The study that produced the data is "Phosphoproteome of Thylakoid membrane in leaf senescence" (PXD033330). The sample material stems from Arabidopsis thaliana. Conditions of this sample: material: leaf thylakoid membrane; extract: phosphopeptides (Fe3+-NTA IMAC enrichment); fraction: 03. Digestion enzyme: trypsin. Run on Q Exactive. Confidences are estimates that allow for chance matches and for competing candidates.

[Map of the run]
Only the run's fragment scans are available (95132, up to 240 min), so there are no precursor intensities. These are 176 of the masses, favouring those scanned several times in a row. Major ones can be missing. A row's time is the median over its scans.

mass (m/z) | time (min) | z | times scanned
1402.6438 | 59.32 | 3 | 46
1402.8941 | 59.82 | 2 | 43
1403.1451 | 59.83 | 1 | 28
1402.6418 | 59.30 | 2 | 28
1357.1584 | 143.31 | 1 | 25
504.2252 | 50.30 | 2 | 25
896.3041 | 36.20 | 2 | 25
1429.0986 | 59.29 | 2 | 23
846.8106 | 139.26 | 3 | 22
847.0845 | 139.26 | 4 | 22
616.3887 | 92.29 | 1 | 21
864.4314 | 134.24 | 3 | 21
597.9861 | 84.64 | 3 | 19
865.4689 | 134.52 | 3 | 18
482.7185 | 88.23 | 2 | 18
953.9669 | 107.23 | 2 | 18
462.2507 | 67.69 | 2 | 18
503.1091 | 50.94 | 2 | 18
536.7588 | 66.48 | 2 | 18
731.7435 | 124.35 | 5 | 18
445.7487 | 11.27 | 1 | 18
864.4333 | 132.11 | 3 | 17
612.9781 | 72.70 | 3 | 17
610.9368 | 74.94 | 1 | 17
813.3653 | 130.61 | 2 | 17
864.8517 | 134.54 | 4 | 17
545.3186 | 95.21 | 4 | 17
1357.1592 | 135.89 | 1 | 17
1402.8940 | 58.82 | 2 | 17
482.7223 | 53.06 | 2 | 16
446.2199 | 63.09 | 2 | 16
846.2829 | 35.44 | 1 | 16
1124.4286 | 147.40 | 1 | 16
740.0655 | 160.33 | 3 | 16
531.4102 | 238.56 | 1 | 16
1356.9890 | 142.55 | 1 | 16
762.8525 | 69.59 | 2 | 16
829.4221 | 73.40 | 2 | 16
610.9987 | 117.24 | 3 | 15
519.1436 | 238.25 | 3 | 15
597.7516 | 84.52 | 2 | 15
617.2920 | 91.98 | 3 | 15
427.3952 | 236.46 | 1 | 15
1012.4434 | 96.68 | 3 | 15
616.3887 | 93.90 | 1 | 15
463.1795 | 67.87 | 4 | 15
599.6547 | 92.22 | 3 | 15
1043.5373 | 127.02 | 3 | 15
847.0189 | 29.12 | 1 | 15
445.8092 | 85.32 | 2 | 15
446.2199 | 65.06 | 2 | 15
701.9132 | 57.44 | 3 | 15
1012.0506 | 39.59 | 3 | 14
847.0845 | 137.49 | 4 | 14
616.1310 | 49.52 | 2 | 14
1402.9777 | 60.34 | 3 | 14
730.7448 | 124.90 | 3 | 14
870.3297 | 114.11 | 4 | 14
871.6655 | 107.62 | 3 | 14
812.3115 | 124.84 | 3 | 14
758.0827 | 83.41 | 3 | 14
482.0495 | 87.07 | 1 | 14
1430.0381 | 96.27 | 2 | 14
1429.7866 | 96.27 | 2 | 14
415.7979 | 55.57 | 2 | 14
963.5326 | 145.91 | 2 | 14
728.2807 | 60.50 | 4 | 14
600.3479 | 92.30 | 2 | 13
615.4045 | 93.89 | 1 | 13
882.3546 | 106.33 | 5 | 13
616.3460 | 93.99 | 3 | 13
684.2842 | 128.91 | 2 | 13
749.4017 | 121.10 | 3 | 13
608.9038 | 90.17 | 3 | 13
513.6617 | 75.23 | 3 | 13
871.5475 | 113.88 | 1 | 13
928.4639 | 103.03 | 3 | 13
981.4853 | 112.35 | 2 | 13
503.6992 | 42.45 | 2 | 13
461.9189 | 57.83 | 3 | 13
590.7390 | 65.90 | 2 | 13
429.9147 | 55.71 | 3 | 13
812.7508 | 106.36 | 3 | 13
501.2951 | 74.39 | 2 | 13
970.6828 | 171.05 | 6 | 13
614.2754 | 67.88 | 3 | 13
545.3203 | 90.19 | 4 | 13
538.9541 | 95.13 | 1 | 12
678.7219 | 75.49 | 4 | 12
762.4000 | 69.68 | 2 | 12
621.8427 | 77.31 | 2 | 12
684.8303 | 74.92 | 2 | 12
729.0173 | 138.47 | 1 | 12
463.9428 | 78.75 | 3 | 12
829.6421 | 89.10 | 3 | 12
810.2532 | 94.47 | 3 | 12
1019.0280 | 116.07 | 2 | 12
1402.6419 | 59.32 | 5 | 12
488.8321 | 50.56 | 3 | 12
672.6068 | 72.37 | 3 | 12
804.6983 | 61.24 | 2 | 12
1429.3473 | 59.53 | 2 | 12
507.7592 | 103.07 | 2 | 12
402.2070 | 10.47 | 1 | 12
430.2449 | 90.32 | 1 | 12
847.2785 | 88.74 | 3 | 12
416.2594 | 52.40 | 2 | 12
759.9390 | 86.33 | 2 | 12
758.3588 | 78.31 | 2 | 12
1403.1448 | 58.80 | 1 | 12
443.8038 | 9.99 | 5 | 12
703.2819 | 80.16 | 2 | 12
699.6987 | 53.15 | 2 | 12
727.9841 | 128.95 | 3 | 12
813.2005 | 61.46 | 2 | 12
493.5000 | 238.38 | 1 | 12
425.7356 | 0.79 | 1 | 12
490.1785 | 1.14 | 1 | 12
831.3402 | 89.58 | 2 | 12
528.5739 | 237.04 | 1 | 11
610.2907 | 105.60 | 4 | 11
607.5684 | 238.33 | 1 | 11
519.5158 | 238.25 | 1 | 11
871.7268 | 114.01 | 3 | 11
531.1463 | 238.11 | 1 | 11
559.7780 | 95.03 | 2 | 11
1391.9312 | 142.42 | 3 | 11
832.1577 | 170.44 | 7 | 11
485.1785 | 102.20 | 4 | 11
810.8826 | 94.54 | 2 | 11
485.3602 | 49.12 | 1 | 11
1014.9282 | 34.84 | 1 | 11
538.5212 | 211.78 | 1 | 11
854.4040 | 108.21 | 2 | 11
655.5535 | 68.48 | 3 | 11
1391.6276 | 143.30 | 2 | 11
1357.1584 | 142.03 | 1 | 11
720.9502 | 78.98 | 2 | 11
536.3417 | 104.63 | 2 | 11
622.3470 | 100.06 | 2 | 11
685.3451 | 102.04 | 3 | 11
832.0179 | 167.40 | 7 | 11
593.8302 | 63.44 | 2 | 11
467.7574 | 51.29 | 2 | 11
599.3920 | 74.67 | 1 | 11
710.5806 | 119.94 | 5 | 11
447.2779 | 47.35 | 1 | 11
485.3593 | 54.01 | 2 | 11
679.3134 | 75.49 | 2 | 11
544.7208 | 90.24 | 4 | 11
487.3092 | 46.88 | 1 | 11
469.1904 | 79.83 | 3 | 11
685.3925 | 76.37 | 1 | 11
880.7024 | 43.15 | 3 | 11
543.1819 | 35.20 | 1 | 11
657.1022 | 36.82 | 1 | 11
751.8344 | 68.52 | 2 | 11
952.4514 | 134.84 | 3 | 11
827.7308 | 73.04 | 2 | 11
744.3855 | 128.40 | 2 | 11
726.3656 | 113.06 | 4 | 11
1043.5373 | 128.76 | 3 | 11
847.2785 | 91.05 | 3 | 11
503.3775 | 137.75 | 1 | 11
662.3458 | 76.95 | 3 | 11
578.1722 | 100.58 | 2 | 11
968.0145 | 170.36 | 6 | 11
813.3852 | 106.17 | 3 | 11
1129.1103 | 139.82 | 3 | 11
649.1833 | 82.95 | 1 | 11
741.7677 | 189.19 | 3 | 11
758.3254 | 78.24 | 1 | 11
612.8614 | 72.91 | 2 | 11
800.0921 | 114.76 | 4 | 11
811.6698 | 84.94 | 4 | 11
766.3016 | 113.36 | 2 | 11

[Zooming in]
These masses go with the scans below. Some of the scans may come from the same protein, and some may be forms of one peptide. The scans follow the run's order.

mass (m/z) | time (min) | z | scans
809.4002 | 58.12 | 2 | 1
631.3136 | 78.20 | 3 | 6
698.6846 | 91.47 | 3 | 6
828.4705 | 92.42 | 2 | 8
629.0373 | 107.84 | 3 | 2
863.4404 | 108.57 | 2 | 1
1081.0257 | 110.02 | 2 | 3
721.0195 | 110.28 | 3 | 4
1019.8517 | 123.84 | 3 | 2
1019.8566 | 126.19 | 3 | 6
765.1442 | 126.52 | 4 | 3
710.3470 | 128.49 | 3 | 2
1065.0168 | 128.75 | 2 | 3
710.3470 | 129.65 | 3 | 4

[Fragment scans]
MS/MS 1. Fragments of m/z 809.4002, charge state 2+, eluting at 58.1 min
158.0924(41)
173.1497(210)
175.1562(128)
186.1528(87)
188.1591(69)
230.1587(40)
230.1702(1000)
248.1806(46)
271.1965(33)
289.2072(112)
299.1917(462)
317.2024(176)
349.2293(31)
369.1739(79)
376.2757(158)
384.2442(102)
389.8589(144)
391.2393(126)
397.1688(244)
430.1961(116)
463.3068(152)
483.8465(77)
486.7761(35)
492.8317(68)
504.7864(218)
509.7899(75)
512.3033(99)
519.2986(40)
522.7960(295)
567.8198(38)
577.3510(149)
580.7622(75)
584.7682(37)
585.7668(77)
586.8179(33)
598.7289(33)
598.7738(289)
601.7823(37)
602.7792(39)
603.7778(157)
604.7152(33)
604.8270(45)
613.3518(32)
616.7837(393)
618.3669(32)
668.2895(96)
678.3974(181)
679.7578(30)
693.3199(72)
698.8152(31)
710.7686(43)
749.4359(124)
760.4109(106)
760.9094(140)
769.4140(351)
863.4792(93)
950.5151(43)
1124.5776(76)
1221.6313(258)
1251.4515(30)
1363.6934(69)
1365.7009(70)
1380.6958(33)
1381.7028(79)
Interpretation: (tmt)-S(ph)PSSSNATNSK(tmt)
Assignment confidence: confident, 99%
Annotation: y1 = 376.2757 | y2 = 463.3068 | y3 = 577.3510 | y4 = 678.3974 | y5 = 749.4359 | y6 = 863.4792 | y7 = 950.5151 | y9 = 1124.5776 | y10 = 1221.6313 | b1 = 397.1688 | b4 = 668.2895 | a1 = 369.1739 | precursor-98^2+ = 760.4109 | tag ion = 230.1702 | precursor-98^2+ M+1 = 760.9094

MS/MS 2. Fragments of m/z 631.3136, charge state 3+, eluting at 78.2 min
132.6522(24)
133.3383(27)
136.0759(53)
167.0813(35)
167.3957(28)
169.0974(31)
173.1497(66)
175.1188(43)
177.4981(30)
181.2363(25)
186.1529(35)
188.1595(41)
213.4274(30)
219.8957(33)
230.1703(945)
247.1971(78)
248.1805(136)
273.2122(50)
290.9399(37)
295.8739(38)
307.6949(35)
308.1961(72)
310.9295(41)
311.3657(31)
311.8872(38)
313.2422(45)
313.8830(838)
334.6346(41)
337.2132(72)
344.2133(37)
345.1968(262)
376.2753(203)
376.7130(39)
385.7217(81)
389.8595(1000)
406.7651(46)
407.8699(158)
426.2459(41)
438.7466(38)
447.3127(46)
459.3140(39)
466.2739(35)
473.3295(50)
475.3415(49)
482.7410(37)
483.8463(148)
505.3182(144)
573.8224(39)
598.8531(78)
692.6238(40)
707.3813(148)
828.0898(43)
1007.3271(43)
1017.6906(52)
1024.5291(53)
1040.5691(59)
Interpretation: (tmt)-DIRSS(ph)PGYSDEK(tmt)
Assignment confidence: leaning, 80%
Next best: (tmt)-DIRS(ph)SPGYSDEK(tmt), doubtful, 15%
Positional isomers that this scan does not fully resolve.
Annotation (top candidate): y1 = 376.2753 | y2 = 505.3182 | y4 = 707.3813 | b1 = 345.1968 | b3^2+ = 307.6949 | b5-98^2+ = 385.7217 | Y immonium = 136.0759 | tag ion = 230.1703

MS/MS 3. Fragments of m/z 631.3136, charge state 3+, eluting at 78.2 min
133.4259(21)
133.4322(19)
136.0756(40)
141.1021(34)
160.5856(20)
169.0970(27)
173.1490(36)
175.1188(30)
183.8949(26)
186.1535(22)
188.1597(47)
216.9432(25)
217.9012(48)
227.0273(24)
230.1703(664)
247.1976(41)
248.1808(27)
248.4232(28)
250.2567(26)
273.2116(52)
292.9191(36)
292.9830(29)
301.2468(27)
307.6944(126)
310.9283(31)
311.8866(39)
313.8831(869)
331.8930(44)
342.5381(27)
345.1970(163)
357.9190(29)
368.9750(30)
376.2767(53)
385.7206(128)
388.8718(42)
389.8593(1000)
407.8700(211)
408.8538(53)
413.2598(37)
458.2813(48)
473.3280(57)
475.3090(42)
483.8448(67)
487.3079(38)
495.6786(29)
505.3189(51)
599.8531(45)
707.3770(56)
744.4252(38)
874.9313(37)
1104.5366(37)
Interpretation: (tmt)-DIRSS(ph)PGYSDEK(tmt)
Assignment confidence: leaning, 75%
Next best: (tmt)-DIRS(ph)SPGYSDEK(tmt), doubtful, 15%
Positional isomers that this scan does not fully resolve.
Annotation (top candidate): y1 = 376.2767 | y2 = 505.3189 | y4 = 707.3770 | b1 = 345.1970 | b2 = 458.2813 | b3^2+ = 307.6944 | y2-18 = 487.3079 | b5-98^2+ = 385.7206 | Y immonium = 136.0756 | tag ion = 230.1703

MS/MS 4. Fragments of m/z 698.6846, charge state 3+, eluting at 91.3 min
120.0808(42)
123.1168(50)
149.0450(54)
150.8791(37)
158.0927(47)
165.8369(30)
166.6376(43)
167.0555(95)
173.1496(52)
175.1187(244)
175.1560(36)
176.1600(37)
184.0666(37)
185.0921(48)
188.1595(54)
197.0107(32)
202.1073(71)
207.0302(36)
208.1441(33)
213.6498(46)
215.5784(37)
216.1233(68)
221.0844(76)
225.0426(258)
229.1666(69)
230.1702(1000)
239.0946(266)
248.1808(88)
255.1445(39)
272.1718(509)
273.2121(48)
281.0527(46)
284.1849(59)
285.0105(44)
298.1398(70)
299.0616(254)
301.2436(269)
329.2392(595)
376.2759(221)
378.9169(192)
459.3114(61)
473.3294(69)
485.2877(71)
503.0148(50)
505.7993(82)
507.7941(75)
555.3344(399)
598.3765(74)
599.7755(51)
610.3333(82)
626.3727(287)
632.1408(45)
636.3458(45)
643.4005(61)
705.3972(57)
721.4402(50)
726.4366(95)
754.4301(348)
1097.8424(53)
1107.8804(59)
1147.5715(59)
Interpretation: (tmt)-VPEAQIT(ph)N(deam)SATPTTTPR
Assignment confidence: doubtful, 30%
Next best: (tmt)-VPEAQITNSATPTTT(ph)PR with an M+1 precursor, doubtful, 15%; (tmt)-VPEAQITNSAT(ph)PTTTPR with an M+1 precursor, doubtful, 5%; none of these, tentative, 50%
Annotation (top candidate): y1 = 175.1187 | y2 = 272.1718 | b1 = 329.2392 | b3 = 555.3344 | b4 = 626.3727 | b5 = 754.4301 | y1-17 = 158.0927 | y2-17 = 255.1445 | a1 = 301.2436 | a4 = 598.3765 | a5 = 726.4366 | internal-PEA = 298.1398 | tag ion = 230.1702

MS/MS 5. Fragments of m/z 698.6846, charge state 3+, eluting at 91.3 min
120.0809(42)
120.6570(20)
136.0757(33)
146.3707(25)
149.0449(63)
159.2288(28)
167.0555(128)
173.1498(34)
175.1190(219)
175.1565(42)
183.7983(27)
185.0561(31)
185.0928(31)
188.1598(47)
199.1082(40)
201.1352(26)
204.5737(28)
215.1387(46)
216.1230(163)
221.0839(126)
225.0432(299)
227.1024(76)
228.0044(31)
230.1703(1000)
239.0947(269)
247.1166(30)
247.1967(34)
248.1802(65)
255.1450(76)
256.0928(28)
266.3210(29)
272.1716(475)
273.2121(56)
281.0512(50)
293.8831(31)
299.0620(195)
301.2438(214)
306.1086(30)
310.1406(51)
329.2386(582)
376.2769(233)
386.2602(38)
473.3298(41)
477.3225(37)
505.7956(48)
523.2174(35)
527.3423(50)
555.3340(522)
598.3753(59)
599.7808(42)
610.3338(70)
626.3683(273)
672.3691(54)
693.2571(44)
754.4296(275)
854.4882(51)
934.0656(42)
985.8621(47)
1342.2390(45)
Interpretation: (tmt)-VPEAQIT(ph)N(deam)SATPTTTPR
Assignment confidence: tentative, 45%
Next best: (tmt)-VPEAQITNSAT(ph)PTTTPR with an M+1 precursor, doubtful, 10%; none of these, tentative, 45%
Annotation (top candidate): y1 = 175.1190 | y2 = 272.1716 | y6 = 672.3691 | b1 = 329.2386 | b3 = 555.3340 | b4 = 626.3683 | b5 = 754.4296 | y2-17 = 255.1450 | a1 = 301.2438 | a3 = 527.3423 | a4 = 598.3753 | internal-TP = 199.1082 | internal-PE = 227.1024 | tag ion = 230.1703

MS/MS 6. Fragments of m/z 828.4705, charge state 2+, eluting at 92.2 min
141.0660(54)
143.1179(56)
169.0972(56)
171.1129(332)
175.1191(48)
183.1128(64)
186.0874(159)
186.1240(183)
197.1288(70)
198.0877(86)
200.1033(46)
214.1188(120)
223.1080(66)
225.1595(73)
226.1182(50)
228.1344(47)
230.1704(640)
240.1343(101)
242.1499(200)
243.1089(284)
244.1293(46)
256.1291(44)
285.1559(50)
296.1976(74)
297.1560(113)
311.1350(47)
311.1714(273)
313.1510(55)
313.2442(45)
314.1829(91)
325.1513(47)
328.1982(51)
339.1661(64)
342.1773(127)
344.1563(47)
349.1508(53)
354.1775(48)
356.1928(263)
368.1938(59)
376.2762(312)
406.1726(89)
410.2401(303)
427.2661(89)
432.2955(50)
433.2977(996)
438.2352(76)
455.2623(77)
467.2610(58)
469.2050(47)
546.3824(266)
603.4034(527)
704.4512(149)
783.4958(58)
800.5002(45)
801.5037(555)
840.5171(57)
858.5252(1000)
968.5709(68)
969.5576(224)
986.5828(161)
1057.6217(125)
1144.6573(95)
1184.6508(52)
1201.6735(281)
Interpretation: LGANVGSAQGPTGLGK(tmt)
Assignment confidence: confident, 99%
Annotation: y1 = 376.2762 | y2 = 433.2977 | y3 = 546.3824 | y4 = 603.4034 | y5 = 704.4512 | y6 = 801.5037 | y7 = 858.5252 | y8 = 986.5828 | y9 = 1057.6217 | y10 = 1144.6573 | y11 = 1201.6735 | b2 = 171.1129 | b3 = 242.1499 | b4 = 356.1928 | b5 = 455.2623 | y6-18 = 783.4958 | y7-18 = 840.5171 | y8-18 = 968.5709 | y8-17 = 969.5576 | y11-17 = 1184.6508 | b4-17 = 339.1661 | b5-17 = 438.2352 | a2 = 143.1179 | a4 = 328.1982 | a5 = 427.2661 | internal-AN = 186.0874 | internal-NV-28 = 186.1240 | internal-AQ = 200.1033 | internal-NV = 214.1188 | internal-VGS-18 = 226.1182 | internal-GLG = 228.1344 | internal-GAN = 243.1089 | internal-VGS = 244.1293 | internal-GPT = 256.1291 | internal-ANV = 285.1559 | internal-GPTG = 313.1510 | internal-GANV = 342.1773 | internal-GSAQ = 344.1563 | internal-AQGP = 354.1775 | tag ion = 230.1704

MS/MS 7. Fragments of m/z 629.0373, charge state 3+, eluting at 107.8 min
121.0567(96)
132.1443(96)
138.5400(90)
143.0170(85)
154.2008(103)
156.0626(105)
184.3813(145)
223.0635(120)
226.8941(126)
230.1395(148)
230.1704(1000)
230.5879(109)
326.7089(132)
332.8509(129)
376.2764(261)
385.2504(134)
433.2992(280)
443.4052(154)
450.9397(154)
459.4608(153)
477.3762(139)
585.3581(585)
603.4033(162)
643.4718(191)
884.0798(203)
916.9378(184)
Against scan 6, the neutral mass is about 229.16 Da heavier. Recurring here: that scan's y1, y2 and y4. Shifted by that mass: that scan's b4 to 585.3581.
Interpretation: (tmt)-LGANVGSAQGPTGLGK(tmt)
Assignment confidence: fairly confident, 85%
Next best: none of these, doubtful, 15%
Annotation: y1 = 376.2764 | y2 = 433.2992 | y4 = 603.4033 | b4 = 585.3581 | tag ion = 230.1704

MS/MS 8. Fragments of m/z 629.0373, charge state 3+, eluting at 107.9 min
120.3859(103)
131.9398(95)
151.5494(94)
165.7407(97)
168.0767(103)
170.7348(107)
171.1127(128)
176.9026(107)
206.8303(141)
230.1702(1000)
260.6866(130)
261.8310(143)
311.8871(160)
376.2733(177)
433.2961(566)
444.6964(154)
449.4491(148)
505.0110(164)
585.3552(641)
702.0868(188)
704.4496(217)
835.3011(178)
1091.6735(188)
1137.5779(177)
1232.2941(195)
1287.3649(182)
Same precursor as scan 7 and at about the same time. The peaks in common include scan 7's b4, y1 and y2.
Interpretation: (tmt)-LGANVGSAQGPTGLGK(tmt)
Assignment confidence: fairly confident, 90%
Annotation: y1 = 376.2733 | y2 = 433.2961 | y5 = 704.4496 | b4 = 585.3552 | tag ion = 230.1702

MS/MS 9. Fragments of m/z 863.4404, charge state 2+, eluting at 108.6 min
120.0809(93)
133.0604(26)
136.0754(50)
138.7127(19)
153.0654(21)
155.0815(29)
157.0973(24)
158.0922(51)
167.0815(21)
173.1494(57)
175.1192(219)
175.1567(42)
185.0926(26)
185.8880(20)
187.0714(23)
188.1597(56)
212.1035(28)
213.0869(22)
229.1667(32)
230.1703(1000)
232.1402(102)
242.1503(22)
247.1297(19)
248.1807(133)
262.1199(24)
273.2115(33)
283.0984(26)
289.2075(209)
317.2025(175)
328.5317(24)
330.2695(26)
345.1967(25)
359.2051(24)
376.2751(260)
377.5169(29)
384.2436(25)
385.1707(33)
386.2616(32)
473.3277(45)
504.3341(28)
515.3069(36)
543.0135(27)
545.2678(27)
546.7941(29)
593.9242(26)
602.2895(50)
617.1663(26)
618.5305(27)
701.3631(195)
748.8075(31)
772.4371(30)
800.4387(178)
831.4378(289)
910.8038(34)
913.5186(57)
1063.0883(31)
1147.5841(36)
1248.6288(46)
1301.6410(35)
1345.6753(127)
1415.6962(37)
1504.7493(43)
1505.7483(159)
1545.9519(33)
Interpretation: (tmt)-SPTGEVIFGGETM(ox)R
Assignment confidence: fairly confident, 90%
Annotation: y1 = 175.1192 | b1 = 317.2025 | b3 = 515.3069 | b5 = 701.3631 | b6 = 800.4387 | b7 = 913.5186 | y1-17 = 158.0922 | y3-64 = 359.2051 | y5-64 = 545.2678 | y6-64 = 602.2895 | y12-64 = 1248.6288 | y13-64 = 1345.6753 | a1 = 289.2075 | a2 = 386.2616 | a6 = 772.4371 | precursor-64^2+ = 831.4378 | internal-FGG = 262.1199 | internal-PTGE = 385.1707 | F immonium = 120.0809 | tag ion = 230.1703

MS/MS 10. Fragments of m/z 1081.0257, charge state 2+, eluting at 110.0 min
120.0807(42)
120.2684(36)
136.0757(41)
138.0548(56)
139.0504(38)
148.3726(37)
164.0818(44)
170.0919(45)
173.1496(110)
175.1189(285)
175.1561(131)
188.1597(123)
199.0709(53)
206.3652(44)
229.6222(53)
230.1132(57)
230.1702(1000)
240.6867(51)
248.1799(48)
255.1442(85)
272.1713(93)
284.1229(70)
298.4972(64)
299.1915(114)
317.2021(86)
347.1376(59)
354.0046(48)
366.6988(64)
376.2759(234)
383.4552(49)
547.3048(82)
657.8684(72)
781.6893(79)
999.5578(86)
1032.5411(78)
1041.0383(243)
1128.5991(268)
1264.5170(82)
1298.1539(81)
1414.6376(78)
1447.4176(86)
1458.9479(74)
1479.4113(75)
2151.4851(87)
Interpretation: (tmt)-SFT(ph)SSVDEATITQVNPR
Assignment confidence: tentative, 55%
Next best: (tmt)-SFTS(ph)SVDEATITQVNPR, doubtful, 10%; (tmt)-SFTSS(ph)VDEATITQVNPR, doubtful, 10%; (tmt)-S(ph)FTSSVDEATITQVNPR, doubtful, 10%
Positional isomers that this scan does not fully resolve.
Annotation (top candidate): y1 = 175.1189 | y2 = 272.1713 | y9 = 999.5578 | y10 = 1128.5991 | b1 = 317.2021 | y2-17 = 255.1442 | b3-98 = 547.3048 | F immonium = 120.0807 | tag ion = 230.1702

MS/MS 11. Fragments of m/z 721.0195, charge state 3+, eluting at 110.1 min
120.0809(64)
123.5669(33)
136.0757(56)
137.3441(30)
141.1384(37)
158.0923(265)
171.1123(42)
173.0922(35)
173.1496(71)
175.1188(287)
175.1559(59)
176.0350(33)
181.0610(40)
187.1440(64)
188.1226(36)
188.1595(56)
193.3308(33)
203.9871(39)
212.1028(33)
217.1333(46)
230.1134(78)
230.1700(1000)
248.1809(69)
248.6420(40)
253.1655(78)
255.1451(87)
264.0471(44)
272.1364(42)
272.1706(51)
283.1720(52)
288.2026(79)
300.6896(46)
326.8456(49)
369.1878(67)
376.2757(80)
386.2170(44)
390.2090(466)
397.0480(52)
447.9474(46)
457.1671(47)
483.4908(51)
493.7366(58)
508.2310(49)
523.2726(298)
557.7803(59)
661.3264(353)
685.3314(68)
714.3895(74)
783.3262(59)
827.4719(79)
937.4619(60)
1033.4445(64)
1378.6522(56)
Interpretation: (tmt)-SFTSS(ph)VDEATITQVNPR
Assignment confidence: doubtful, 30%
Next best: (tmt)-SFTS(ph)SVDEATITQVNPR, doubtful, 25%; (tmt)-SFT(ph)SSVDEATITQVNPR, doubtful, 20%; (tmt)-S(ph)FTSSVDEATITQVNPR, doubtful, 5%; none of these, doubtful, 20%
Positional isomers that this scan does not fully resolve.
Annotation (top candidate): y1 = 175.1188 | y2 = 272.1706 | y3 = 386.2170 | y6 = 714.3895 | y7 = 827.4719 | b7 = 1033.4445 | y1-17 = 158.0923 | y2-17 = 255.1451 | y3-17 = 369.1878 | F immonium = 120.0809 | tag ion = 230.1700

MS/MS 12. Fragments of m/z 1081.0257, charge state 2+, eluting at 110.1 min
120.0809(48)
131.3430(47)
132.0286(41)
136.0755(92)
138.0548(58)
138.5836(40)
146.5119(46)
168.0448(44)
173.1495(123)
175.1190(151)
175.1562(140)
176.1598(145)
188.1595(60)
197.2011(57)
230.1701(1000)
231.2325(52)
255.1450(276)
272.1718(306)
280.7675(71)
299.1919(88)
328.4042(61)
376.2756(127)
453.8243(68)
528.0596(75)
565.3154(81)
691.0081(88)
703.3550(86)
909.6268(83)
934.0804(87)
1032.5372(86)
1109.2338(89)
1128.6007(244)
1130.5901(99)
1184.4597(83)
Interpretation: (tmt)-SFTS(ph)SVDEATITQVNPR
Assignment confidence: tentative, 40%
Next best: (tmt)-SFTSS(ph)VDEATITQVNPR, doubtful, 35%; (tmt)-S(ph)FTSSVDEATITQVNPR, doubtful, 15%; none of these, doubtful, 10%
Positional isomers that this scan does not fully resolve.
Annotation (top candidate): y1 = 175.1190 | y2 = 272.1718 | y10 = 1128.6007 | b3 = 565.3154 | y2-17 = 255.1450 | F immonium = 120.0809 | tag ion = 230.1701

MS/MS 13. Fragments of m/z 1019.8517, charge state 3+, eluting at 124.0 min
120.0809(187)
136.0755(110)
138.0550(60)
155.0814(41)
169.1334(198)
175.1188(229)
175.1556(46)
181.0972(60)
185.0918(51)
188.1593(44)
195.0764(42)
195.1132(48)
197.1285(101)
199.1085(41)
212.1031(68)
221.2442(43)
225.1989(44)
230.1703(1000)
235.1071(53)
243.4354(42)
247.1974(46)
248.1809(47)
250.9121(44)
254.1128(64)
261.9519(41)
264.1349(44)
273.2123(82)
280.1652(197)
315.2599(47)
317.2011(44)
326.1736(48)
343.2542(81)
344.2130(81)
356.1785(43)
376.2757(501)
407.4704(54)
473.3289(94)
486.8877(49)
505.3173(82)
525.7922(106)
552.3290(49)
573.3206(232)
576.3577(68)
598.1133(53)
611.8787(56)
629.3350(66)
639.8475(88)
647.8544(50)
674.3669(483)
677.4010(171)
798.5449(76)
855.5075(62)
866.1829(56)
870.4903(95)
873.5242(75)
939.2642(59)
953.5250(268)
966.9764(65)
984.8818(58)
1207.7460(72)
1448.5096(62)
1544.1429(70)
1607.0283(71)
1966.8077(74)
Interpretation: (tmt)-NQTTPVT(ph)PVEAAFSTETTPVTAEK(tmt)
Assignment confidence: fairly confident, 90%
Annotation: y1 = 376.2757 | y2 = 505.3173 | y3 = 576.3577 | y4 = 677.4010 | y6 = 873.5242 | b1 = 344.2130 | b3 = 573.3206 | b4 = 674.3669 | b6 = 870.4903 | y3-17^2+ = 280.1652 | y6-18 = 855.5075 | b7-98 = 953.5250 | internal-PVE = 326.1736 | F immonium = 120.0809 | tag ion = 230.1703

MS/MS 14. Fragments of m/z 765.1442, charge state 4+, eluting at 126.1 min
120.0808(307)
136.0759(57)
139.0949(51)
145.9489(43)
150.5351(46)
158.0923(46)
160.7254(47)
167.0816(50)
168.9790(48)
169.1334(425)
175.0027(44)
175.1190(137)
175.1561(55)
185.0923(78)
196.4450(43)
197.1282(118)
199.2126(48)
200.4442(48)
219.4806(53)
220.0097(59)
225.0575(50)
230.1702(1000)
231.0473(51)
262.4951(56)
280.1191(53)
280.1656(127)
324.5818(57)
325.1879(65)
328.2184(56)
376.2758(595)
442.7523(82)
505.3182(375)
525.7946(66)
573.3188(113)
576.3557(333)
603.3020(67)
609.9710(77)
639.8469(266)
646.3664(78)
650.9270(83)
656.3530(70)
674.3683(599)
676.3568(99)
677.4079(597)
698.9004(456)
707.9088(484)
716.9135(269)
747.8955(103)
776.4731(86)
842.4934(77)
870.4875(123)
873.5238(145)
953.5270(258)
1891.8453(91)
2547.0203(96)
Same neutral mass as scan 13, in a different charge state, but 2 min later. Shared peaks include scan 13's b3, b4, b6, y1, y2, y3, y4 and y6.
Interpretation: (tmt)-NQTTPVT(ph)PVEAAFSTETTPVTAEK(tmt)
Assignment confidence: fairly confident, 90%
Annotation: y1 = 376.2758 | y2 = 505.3182 | y3 = 576.3557 | y4 = 677.4079 | y5 = 776.4731 | y6 = 873.5238 | b3 = 573.3188 | b4 = 674.3683 | b6 = 870.4875 | y3-17^2+ = 280.1656 | b4-18 = 656.3530 | b7-98 = 953.5270 | a6 = 842.4934 | internal-PV-28 = 169.1334 | internal-PV = 197.1282 | F immonium = 120.0808 | tag ion = 230.1702

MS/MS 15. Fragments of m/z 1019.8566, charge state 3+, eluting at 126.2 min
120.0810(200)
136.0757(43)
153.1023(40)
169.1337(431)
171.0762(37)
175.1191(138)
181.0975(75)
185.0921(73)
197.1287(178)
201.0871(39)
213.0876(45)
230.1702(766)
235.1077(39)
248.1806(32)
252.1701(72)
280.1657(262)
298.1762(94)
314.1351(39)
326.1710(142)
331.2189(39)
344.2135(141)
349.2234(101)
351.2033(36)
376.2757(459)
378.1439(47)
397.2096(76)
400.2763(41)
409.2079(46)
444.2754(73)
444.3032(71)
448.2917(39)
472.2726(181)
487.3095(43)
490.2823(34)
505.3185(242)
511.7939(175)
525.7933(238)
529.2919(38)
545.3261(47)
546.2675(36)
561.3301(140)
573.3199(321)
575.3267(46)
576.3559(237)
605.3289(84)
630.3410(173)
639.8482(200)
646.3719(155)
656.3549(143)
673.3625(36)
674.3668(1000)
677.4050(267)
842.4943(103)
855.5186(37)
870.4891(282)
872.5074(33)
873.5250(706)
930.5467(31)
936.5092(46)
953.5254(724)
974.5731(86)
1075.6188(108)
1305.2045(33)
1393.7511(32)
The same neutral mass as scan 14, at another charge and at about the same time. The peaks in common include scan 14's b3, b4, b6, y1, y2, y3, y4 and y6.
Interpretation: (tmt)-NQTTPVT(ph)PVEAAFSTETTPVTAEK(tmt)
Assignment confidence: confident, 99%
Annotation: y1 = 376.2757 | y2 = 505.3185 | y3 = 576.3559 | y4 = 677.4050 | y6 = 873.5250 | y7 = 974.5731 | y8 = 1075.6188 | b1 = 344.2135 | b2 = 472.2726 | b3 = 573.3199 | b4 = 674.3668 | b6 = 870.4891 | y2-18 = 487.3095 | y3-17^2+ = 280.1657 | y6-18 = 855.5186 | b4-18 = 656.3549 | b7-98 = 953.5254 | a2 = 444.2754 | a3 = 545.3261 | a4 = 646.3719 | a6 = 842.4943 | internal-PV-28 = 169.1337 | internal-PV = 197.1287 | internal-EA = 201.0871 | internal-FS = 235.1077 | internal-TPV = 298.1762 | internal-PVE = 326.1710 | internal-PVT(ph) = 378.1439 | internal-PVEA = 397.2096 | F immonium = 120.0810 | tag ion = 230.1702

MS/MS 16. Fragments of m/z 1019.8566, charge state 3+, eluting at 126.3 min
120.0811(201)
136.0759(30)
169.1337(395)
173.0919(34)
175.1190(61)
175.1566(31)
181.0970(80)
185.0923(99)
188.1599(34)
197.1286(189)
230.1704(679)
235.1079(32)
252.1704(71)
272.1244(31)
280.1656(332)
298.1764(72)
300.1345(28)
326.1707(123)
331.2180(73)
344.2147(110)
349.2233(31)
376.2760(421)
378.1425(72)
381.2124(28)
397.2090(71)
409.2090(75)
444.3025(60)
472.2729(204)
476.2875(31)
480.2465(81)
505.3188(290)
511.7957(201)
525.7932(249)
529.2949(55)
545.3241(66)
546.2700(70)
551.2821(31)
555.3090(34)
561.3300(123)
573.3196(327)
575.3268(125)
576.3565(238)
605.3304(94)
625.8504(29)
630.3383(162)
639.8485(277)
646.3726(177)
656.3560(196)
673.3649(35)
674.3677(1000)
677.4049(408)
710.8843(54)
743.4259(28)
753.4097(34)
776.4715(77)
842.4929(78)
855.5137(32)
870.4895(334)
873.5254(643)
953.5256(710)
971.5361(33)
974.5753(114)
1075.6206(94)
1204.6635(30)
The same precursor as scan 15 and at about the same time. The peaks in common include scan 15's b6, y1, y2, y3, y4, y6, y7 and y8.
Interpretation: (tmt)-NQTTPVT(ph)PVEAAFSTETTPVTAEK(tmt)
Assignment confidence: confident, 99%
Annotation: y1 = 376.2760 | y2 = 505.3188 | y3 = 576.3565 | y4 = 677.4049 | y5 = 776.4715 | y6 = 873.5254 | y7 = 974.5753 | y8 = 1075.6206 | y9 = 1204.6635 | b1 = 344.2147 | b2 = 472.2729 | b3 = 573.3196 | b4 = 674.3677 | b6 = 870.4895 | y3-17^2+ = 280.1656 | y6-18 = 855.5137 | b3-18 = 555.3090 | b4-18 = 656.3560 | b5-18 = 753.4097 | b7-98 = 953.5256 | a3 = 545.3241 | a4 = 646.3726 | a6 = 842.4929 | internal-PV-28 = 169.1337 | internal-TA = 173.0919 | internal-PV = 197.1286 | internal-FS = 235.1079 | internal-EAA = 272.1244 | internal-TPV = 298.1764 | internal-PVE = 326.1707 | internal-PVT(ph) = 378.1425 | internal-PVEA = 397.2090 | F immonium = 120.0811 | tag ion = 230.1704

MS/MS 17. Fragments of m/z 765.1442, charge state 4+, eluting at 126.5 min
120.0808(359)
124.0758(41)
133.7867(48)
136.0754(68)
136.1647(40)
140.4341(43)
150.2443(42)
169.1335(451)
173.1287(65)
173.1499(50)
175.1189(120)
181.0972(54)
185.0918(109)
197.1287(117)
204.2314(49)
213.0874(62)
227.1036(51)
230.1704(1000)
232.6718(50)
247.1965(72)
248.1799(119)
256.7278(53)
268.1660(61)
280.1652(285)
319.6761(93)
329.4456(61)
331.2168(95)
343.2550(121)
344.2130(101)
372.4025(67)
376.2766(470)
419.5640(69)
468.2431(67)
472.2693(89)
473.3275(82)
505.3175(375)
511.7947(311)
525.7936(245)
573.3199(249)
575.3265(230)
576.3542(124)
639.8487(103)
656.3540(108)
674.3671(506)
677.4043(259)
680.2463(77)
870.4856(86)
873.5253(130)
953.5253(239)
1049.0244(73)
The same precursor as scan 14 and at about the same time. The peaks in common include that scan's b3, b4, b6, y1, y2, y3, y4 and y6.
Interpretation: (tmt)-NQTTPVT(ph)PVEAAFSTETTPVTAEK(tmt)
Assignment confidence: fairly confident, 90%
Annotation: y1 = 376.2766 | y2 = 505.3175 | y3 = 576.3542 | y4 = 677.4043 | y6 = 873.5253 | b1 = 344.2130 | b2 = 472.2693 | b3 = 573.3199 | b4 = 674.3671 | b6 = 870.4856 | y3-17^2+ = 280.1652 | b4-18 = 656.3540 | b7-98 = 953.5253 | internal-PV-28 = 169.1335 | internal-PV = 197.1287 | internal-PVEAA = 468.2431 | F immonium = 120.0808 | tag ion = 230.1704

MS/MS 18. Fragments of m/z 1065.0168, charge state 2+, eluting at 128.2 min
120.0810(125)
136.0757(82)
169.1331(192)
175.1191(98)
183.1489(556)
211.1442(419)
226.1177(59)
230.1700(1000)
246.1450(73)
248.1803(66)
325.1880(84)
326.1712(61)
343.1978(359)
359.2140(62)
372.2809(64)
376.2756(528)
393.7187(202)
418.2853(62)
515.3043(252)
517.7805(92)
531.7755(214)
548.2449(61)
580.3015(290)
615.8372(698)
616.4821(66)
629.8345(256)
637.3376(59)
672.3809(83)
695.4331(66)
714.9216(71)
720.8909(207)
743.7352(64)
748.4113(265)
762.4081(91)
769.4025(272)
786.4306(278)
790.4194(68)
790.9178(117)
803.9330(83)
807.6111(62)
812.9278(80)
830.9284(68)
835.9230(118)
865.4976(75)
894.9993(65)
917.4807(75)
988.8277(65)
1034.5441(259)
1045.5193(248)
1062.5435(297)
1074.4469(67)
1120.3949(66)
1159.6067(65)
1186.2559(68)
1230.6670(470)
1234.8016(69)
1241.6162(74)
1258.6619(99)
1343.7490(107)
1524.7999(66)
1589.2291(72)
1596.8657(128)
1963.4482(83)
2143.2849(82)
Interpretation: (tmt)-GIDRDFEPVLS(ph)M(ox)TPLN
Assignment confidence: fairly confident, 90%
Next best: (tmt)-GIDRDFEPVLSM(ox)T(ph)PLN, doubtful, 10%
Positional isomers that this scan does not fully resolve.
Annotation (top candidate): y2 = 246.1450 | y3 = 343.1978 | b3 = 515.3043 | b5 = 786.4306 | b7 = 1062.5435 | b8^2+ = 580.3015 | b9 = 1258.6619 | b9^2+ = 629.8345 | y3-18 = 325.1880 | y3-17 = 326.1712 | b5-17 = 769.4025 | b7-17 = 1045.5193 | b11-98^2+ = 720.8909 | a2 = 372.2809 | a7 = 1034.5441 | a9 = 1230.6670 | internal-RDFE = 548.2449 | F immonium = 120.0810 | tag ion = 230.1700

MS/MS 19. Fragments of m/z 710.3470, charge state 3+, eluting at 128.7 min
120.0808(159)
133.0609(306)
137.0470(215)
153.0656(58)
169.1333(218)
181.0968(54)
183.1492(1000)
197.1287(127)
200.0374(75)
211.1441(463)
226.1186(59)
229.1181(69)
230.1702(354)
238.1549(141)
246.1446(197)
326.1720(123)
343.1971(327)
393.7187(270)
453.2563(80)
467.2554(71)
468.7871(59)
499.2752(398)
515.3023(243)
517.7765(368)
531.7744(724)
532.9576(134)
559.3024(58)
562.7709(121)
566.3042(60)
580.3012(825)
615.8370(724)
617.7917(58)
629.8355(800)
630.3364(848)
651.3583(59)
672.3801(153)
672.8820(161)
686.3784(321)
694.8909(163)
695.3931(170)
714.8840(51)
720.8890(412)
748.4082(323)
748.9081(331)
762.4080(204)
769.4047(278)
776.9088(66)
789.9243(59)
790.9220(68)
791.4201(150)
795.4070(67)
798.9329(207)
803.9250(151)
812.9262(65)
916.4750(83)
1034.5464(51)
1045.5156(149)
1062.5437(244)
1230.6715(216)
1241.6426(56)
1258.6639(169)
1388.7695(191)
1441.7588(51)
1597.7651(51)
Same neutral mass as scan 18, in a different charge state. Recurring here: scan 18's b3, b7, b8^2+, b9, b9^2+, y2 and y3.
Interpretation: (tmt)-GIDRDFEPVLS(ph)M(ox)TPLN
Assignment confidence: fairly confident, 85%
Next best: (tmt)-GIDRDFEPVLSM(ox)T(ph)PLN, doubtful, 15%
Positional isomers that this scan does not fully resolve.
Annotation (top candidate): y1 = 133.0609 | y2 = 246.1446 | y3 = 343.1971 | b3 = 515.3023 | b5^2+ = 393.7187 | b6^2+ = 467.2554 | b7 = 1062.5437 | b7^2+ = 531.7744 | b8^2+ = 580.3012 | b9 = 1258.6639 | b9^2+ = 629.8355 | b10^2+ = 686.3784 | y2-17 = 229.1181 | y3-17 = 326.1720 | b5-17 = 769.4047 | b6-17 = 916.4750 | b7-17 = 1045.5156 | b9-17 = 1241.6426 | b11-98^2+ = 720.8890 | a7 = 1034.5464 | a9 = 1230.6715 | internal-PV-28 = 169.1333 | internal-PL-28 = 183.1492 | internal-PV = 197.1287 | internal-PL = 211.1441 | F immonium = 120.0808 | tag ion = 230.1702 | b9^2+ M+1 = 630.3364

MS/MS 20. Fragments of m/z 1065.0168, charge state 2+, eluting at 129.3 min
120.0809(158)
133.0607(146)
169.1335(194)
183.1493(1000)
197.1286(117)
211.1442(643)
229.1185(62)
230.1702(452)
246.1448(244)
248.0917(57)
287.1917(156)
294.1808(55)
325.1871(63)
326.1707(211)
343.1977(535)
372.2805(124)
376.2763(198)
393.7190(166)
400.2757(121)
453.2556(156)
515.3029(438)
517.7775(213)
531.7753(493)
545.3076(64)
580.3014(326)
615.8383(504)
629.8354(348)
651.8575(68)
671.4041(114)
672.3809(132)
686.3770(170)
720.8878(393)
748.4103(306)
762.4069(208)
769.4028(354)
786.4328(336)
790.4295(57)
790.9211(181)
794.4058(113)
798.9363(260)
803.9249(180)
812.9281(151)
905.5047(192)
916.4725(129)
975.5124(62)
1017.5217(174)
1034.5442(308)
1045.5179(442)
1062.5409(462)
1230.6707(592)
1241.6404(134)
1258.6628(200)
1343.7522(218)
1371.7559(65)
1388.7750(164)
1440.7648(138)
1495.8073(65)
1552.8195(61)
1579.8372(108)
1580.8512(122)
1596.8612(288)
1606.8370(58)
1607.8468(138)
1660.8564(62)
Same precursor as scan 18. Recurring here: scan 18's b3, b5, b7, b8^2+, b9, b9^2+, y2 and y3.
Interpretation: (tmt)-GIDRDFEPVLS(ph)M(ox)TPLN
Assignment confidence: confident, 98%
Annotation: y1 = 133.0607 | y2 = 246.1448 | y3 = 343.1977 | b1 = 287.1917 | b2 = 400.2757 | b3 = 515.3029 | b4 = 671.4041 | b5 = 786.4328 | b7 = 1062.5409 | b8^2+ = 580.3014 | b9 = 1258.6628 | b9^2+ = 629.8354 | b10 = 1371.7559 | b10^2+ = 686.3770 | y2-17 = 229.1185 | y3-18 = 325.1871 | y3-17 = 326.1707 | b5-17 = 769.4028 | b6-17 = 916.4725 | b7-17 = 1045.5179 | b9-17 = 1241.6404 | b11-98 = 1440.7648 | b11-98^2+ = 720.8878 | b12-98^2+ = 794.4058 | a2 = 372.2805 | a7 = 1034.5442 | a9 = 1230.6707 | a10 = 1343.7522 | internal-PV-28 = 169.1335 | internal-PL-28 = 183.1493 | internal-PV = 197.1286 | internal-PL = 211.1442 | F immonium = 120.0809 | tag ion = 230.1702

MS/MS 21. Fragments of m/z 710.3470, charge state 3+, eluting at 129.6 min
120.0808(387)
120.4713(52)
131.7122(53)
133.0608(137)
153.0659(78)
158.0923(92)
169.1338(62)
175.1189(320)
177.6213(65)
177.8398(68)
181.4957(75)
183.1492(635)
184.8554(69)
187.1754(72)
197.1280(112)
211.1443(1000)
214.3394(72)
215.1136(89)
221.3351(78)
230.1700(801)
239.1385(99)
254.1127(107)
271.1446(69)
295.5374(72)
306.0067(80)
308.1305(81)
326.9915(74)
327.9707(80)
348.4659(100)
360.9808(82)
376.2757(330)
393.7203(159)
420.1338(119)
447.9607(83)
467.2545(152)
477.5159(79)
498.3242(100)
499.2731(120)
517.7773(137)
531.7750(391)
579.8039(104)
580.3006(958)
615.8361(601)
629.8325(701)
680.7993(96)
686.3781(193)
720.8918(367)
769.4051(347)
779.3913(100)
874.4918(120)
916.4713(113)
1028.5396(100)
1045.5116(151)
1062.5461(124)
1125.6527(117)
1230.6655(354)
Same precursor as scan 19. Shared peaks include scan 19's b5^2+, b6^2+, b7, b7^2+, b8^2+, b9^2+, b10^2+ and y1.
Interpretation: (tmt)-GIDRDFEPVLS(ph)M(ox)TPLN
Assignment confidence: tentative, 60%
Next best: (tmt)-GIDRDFEPVLSM(ox)T(ph)PLN, doubtful, 35%
Positional isomers that this scan does not fully resolve.
Annotation (top candidate): y1 = 133.0608 | b5^2+ = 393.7203 | b6^2+ = 467.2545 | b7 = 1062.5461 | b7^2+ = 531.7750 | b8^2+ = 580.3006 | b9^2+ = 629.8325 | b10^2+ = 686.3781 | b5-17 = 769.4051 | b6-17 = 916.4713 | b7-17 = 1045.5116 | b11-98^2+ = 720.8918 | F immonium = 120.0808 | tag ion = 230.1700

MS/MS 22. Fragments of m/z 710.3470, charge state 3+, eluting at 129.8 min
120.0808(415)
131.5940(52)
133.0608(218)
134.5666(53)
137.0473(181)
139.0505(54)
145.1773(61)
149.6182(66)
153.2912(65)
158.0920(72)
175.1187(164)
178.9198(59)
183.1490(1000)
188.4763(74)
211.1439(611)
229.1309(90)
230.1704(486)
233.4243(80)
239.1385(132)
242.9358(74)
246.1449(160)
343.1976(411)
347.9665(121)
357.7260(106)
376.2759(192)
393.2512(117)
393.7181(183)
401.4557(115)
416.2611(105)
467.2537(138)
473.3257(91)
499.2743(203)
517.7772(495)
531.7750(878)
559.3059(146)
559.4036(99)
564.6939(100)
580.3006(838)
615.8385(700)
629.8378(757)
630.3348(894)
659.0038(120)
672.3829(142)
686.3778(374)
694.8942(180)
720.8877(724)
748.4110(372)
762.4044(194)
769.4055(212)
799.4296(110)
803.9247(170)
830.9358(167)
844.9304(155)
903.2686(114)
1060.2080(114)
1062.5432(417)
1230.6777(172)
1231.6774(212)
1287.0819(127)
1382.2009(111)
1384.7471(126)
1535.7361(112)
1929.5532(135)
Same precursor as scan 19. The peaks in common include that scan's b7, b7^2+, b8^2+, b9^2+, b10^2+, y1, y2 and y3.
Interpretation: (tmt)-GIDRDFEPVLS(ph)M(ox)TPLN
Assignment confidence: fairly confident, 85%
Next best: (tmt)-GIDRDFEPVLSM(ox)T(ph)PLN, doubtful, 15%
Positional isomers that this scan does not fully resolve.
Annotation (top candidate): y1 = 133.0608 | y2 = 246.1449 | y3 = 343.1976 | b5^2+ = 393.7181 | b6^2+ = 467.2537 | b7 = 1062.5432 | b7^2+ = 531.7750 | b8^2+ = 580.3006 | b9^2+ = 629.8378 | b10^2+ = 686.3778 | b5-17 = 769.4055 | b11-98^2+ = 720.8877 | b13-98^2+ = 844.9304 | F immonium = 120.0808 | tag ion = 230.1704 | b9^2+ M+1 = 630.3348

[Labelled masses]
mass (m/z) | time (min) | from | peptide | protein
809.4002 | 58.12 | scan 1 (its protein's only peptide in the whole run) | (tmt)-S(ph)PSSSNATNSK(tmt) | non-specific serine/threonine protein kinase (A0A5S9V0H0) (rests on one peptide)
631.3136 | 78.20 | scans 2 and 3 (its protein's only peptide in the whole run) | (tmt)-DIRSS(ph)PGYSDEK(tmt) (site uncertain) | hypothetical protein (A0A7G2ESJ9) (rests on one peptide)
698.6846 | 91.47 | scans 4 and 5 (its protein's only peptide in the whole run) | (tmt)-VPEAQIT(ph)N(deam)SATPTTTPR (only a guess) | SAP domain-containing protein (A0A178V0X9), if the peptide is right (rests on one peptide)
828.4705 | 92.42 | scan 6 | LGANVGSAQGPTGLGK(tmt) | psbC
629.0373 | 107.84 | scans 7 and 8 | (tmt)-LGANVGSAQGPTGLGK(tmt) | psbC
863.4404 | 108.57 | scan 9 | (tmt)-SPTGEVIFGGETM(ox)R | psbC
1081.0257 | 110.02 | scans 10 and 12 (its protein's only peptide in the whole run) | (tmt)-SFT(ph)SSVDEATITQVNPR (site uncertain) | CRK17 (rests on one peptide)
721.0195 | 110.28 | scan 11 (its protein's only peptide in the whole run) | (tmt)-SFTSS(ph)VDEATITQVNPR (site uncertain) | CRK17 (rests on one peptide)
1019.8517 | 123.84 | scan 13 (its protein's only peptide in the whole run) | (tmt)-NQTTPVT(ph)PVEAAFSTETTPVTAEK(tmt) | SAP domain-containing protein (A0A178V0X9) (rests on one peptide)
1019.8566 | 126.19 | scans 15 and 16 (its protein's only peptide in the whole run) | (tmt)-NQTTPVT(ph)PVEAAFSTETTPVTAEK(tmt) | SAP domain-containing protein (A0A178V0X9) (rests on one peptide)
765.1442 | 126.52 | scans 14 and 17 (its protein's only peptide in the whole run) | (tmt)-NQTTPVT(ph)PVEAAFSTETTPVTAEK(tmt) | SAP domain-containing protein (A0A178V0X9) (rests on one peptide)
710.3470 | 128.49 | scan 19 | (tmt)-GIDRDFEPVLS(ph)M(ox)TPLN (site uncertain) | psbC
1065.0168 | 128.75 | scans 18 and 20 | (tmt)-GIDRDFEPVLS(ph)M(ox)TPLN | psbC
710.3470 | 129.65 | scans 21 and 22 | (tmt)-GIDRDFEPVLS(ph)M(ox)TPLN (site uncertain) | psbC

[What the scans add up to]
- Scans 6, 7, 8, 9, 18, 19, 20, 21 and 22: 3 peptides of Photosystem II CP43 reaction center protein (psbC, P56778). These scans cover residues 324-339, 344-357 and 458-473 of its 473 residues.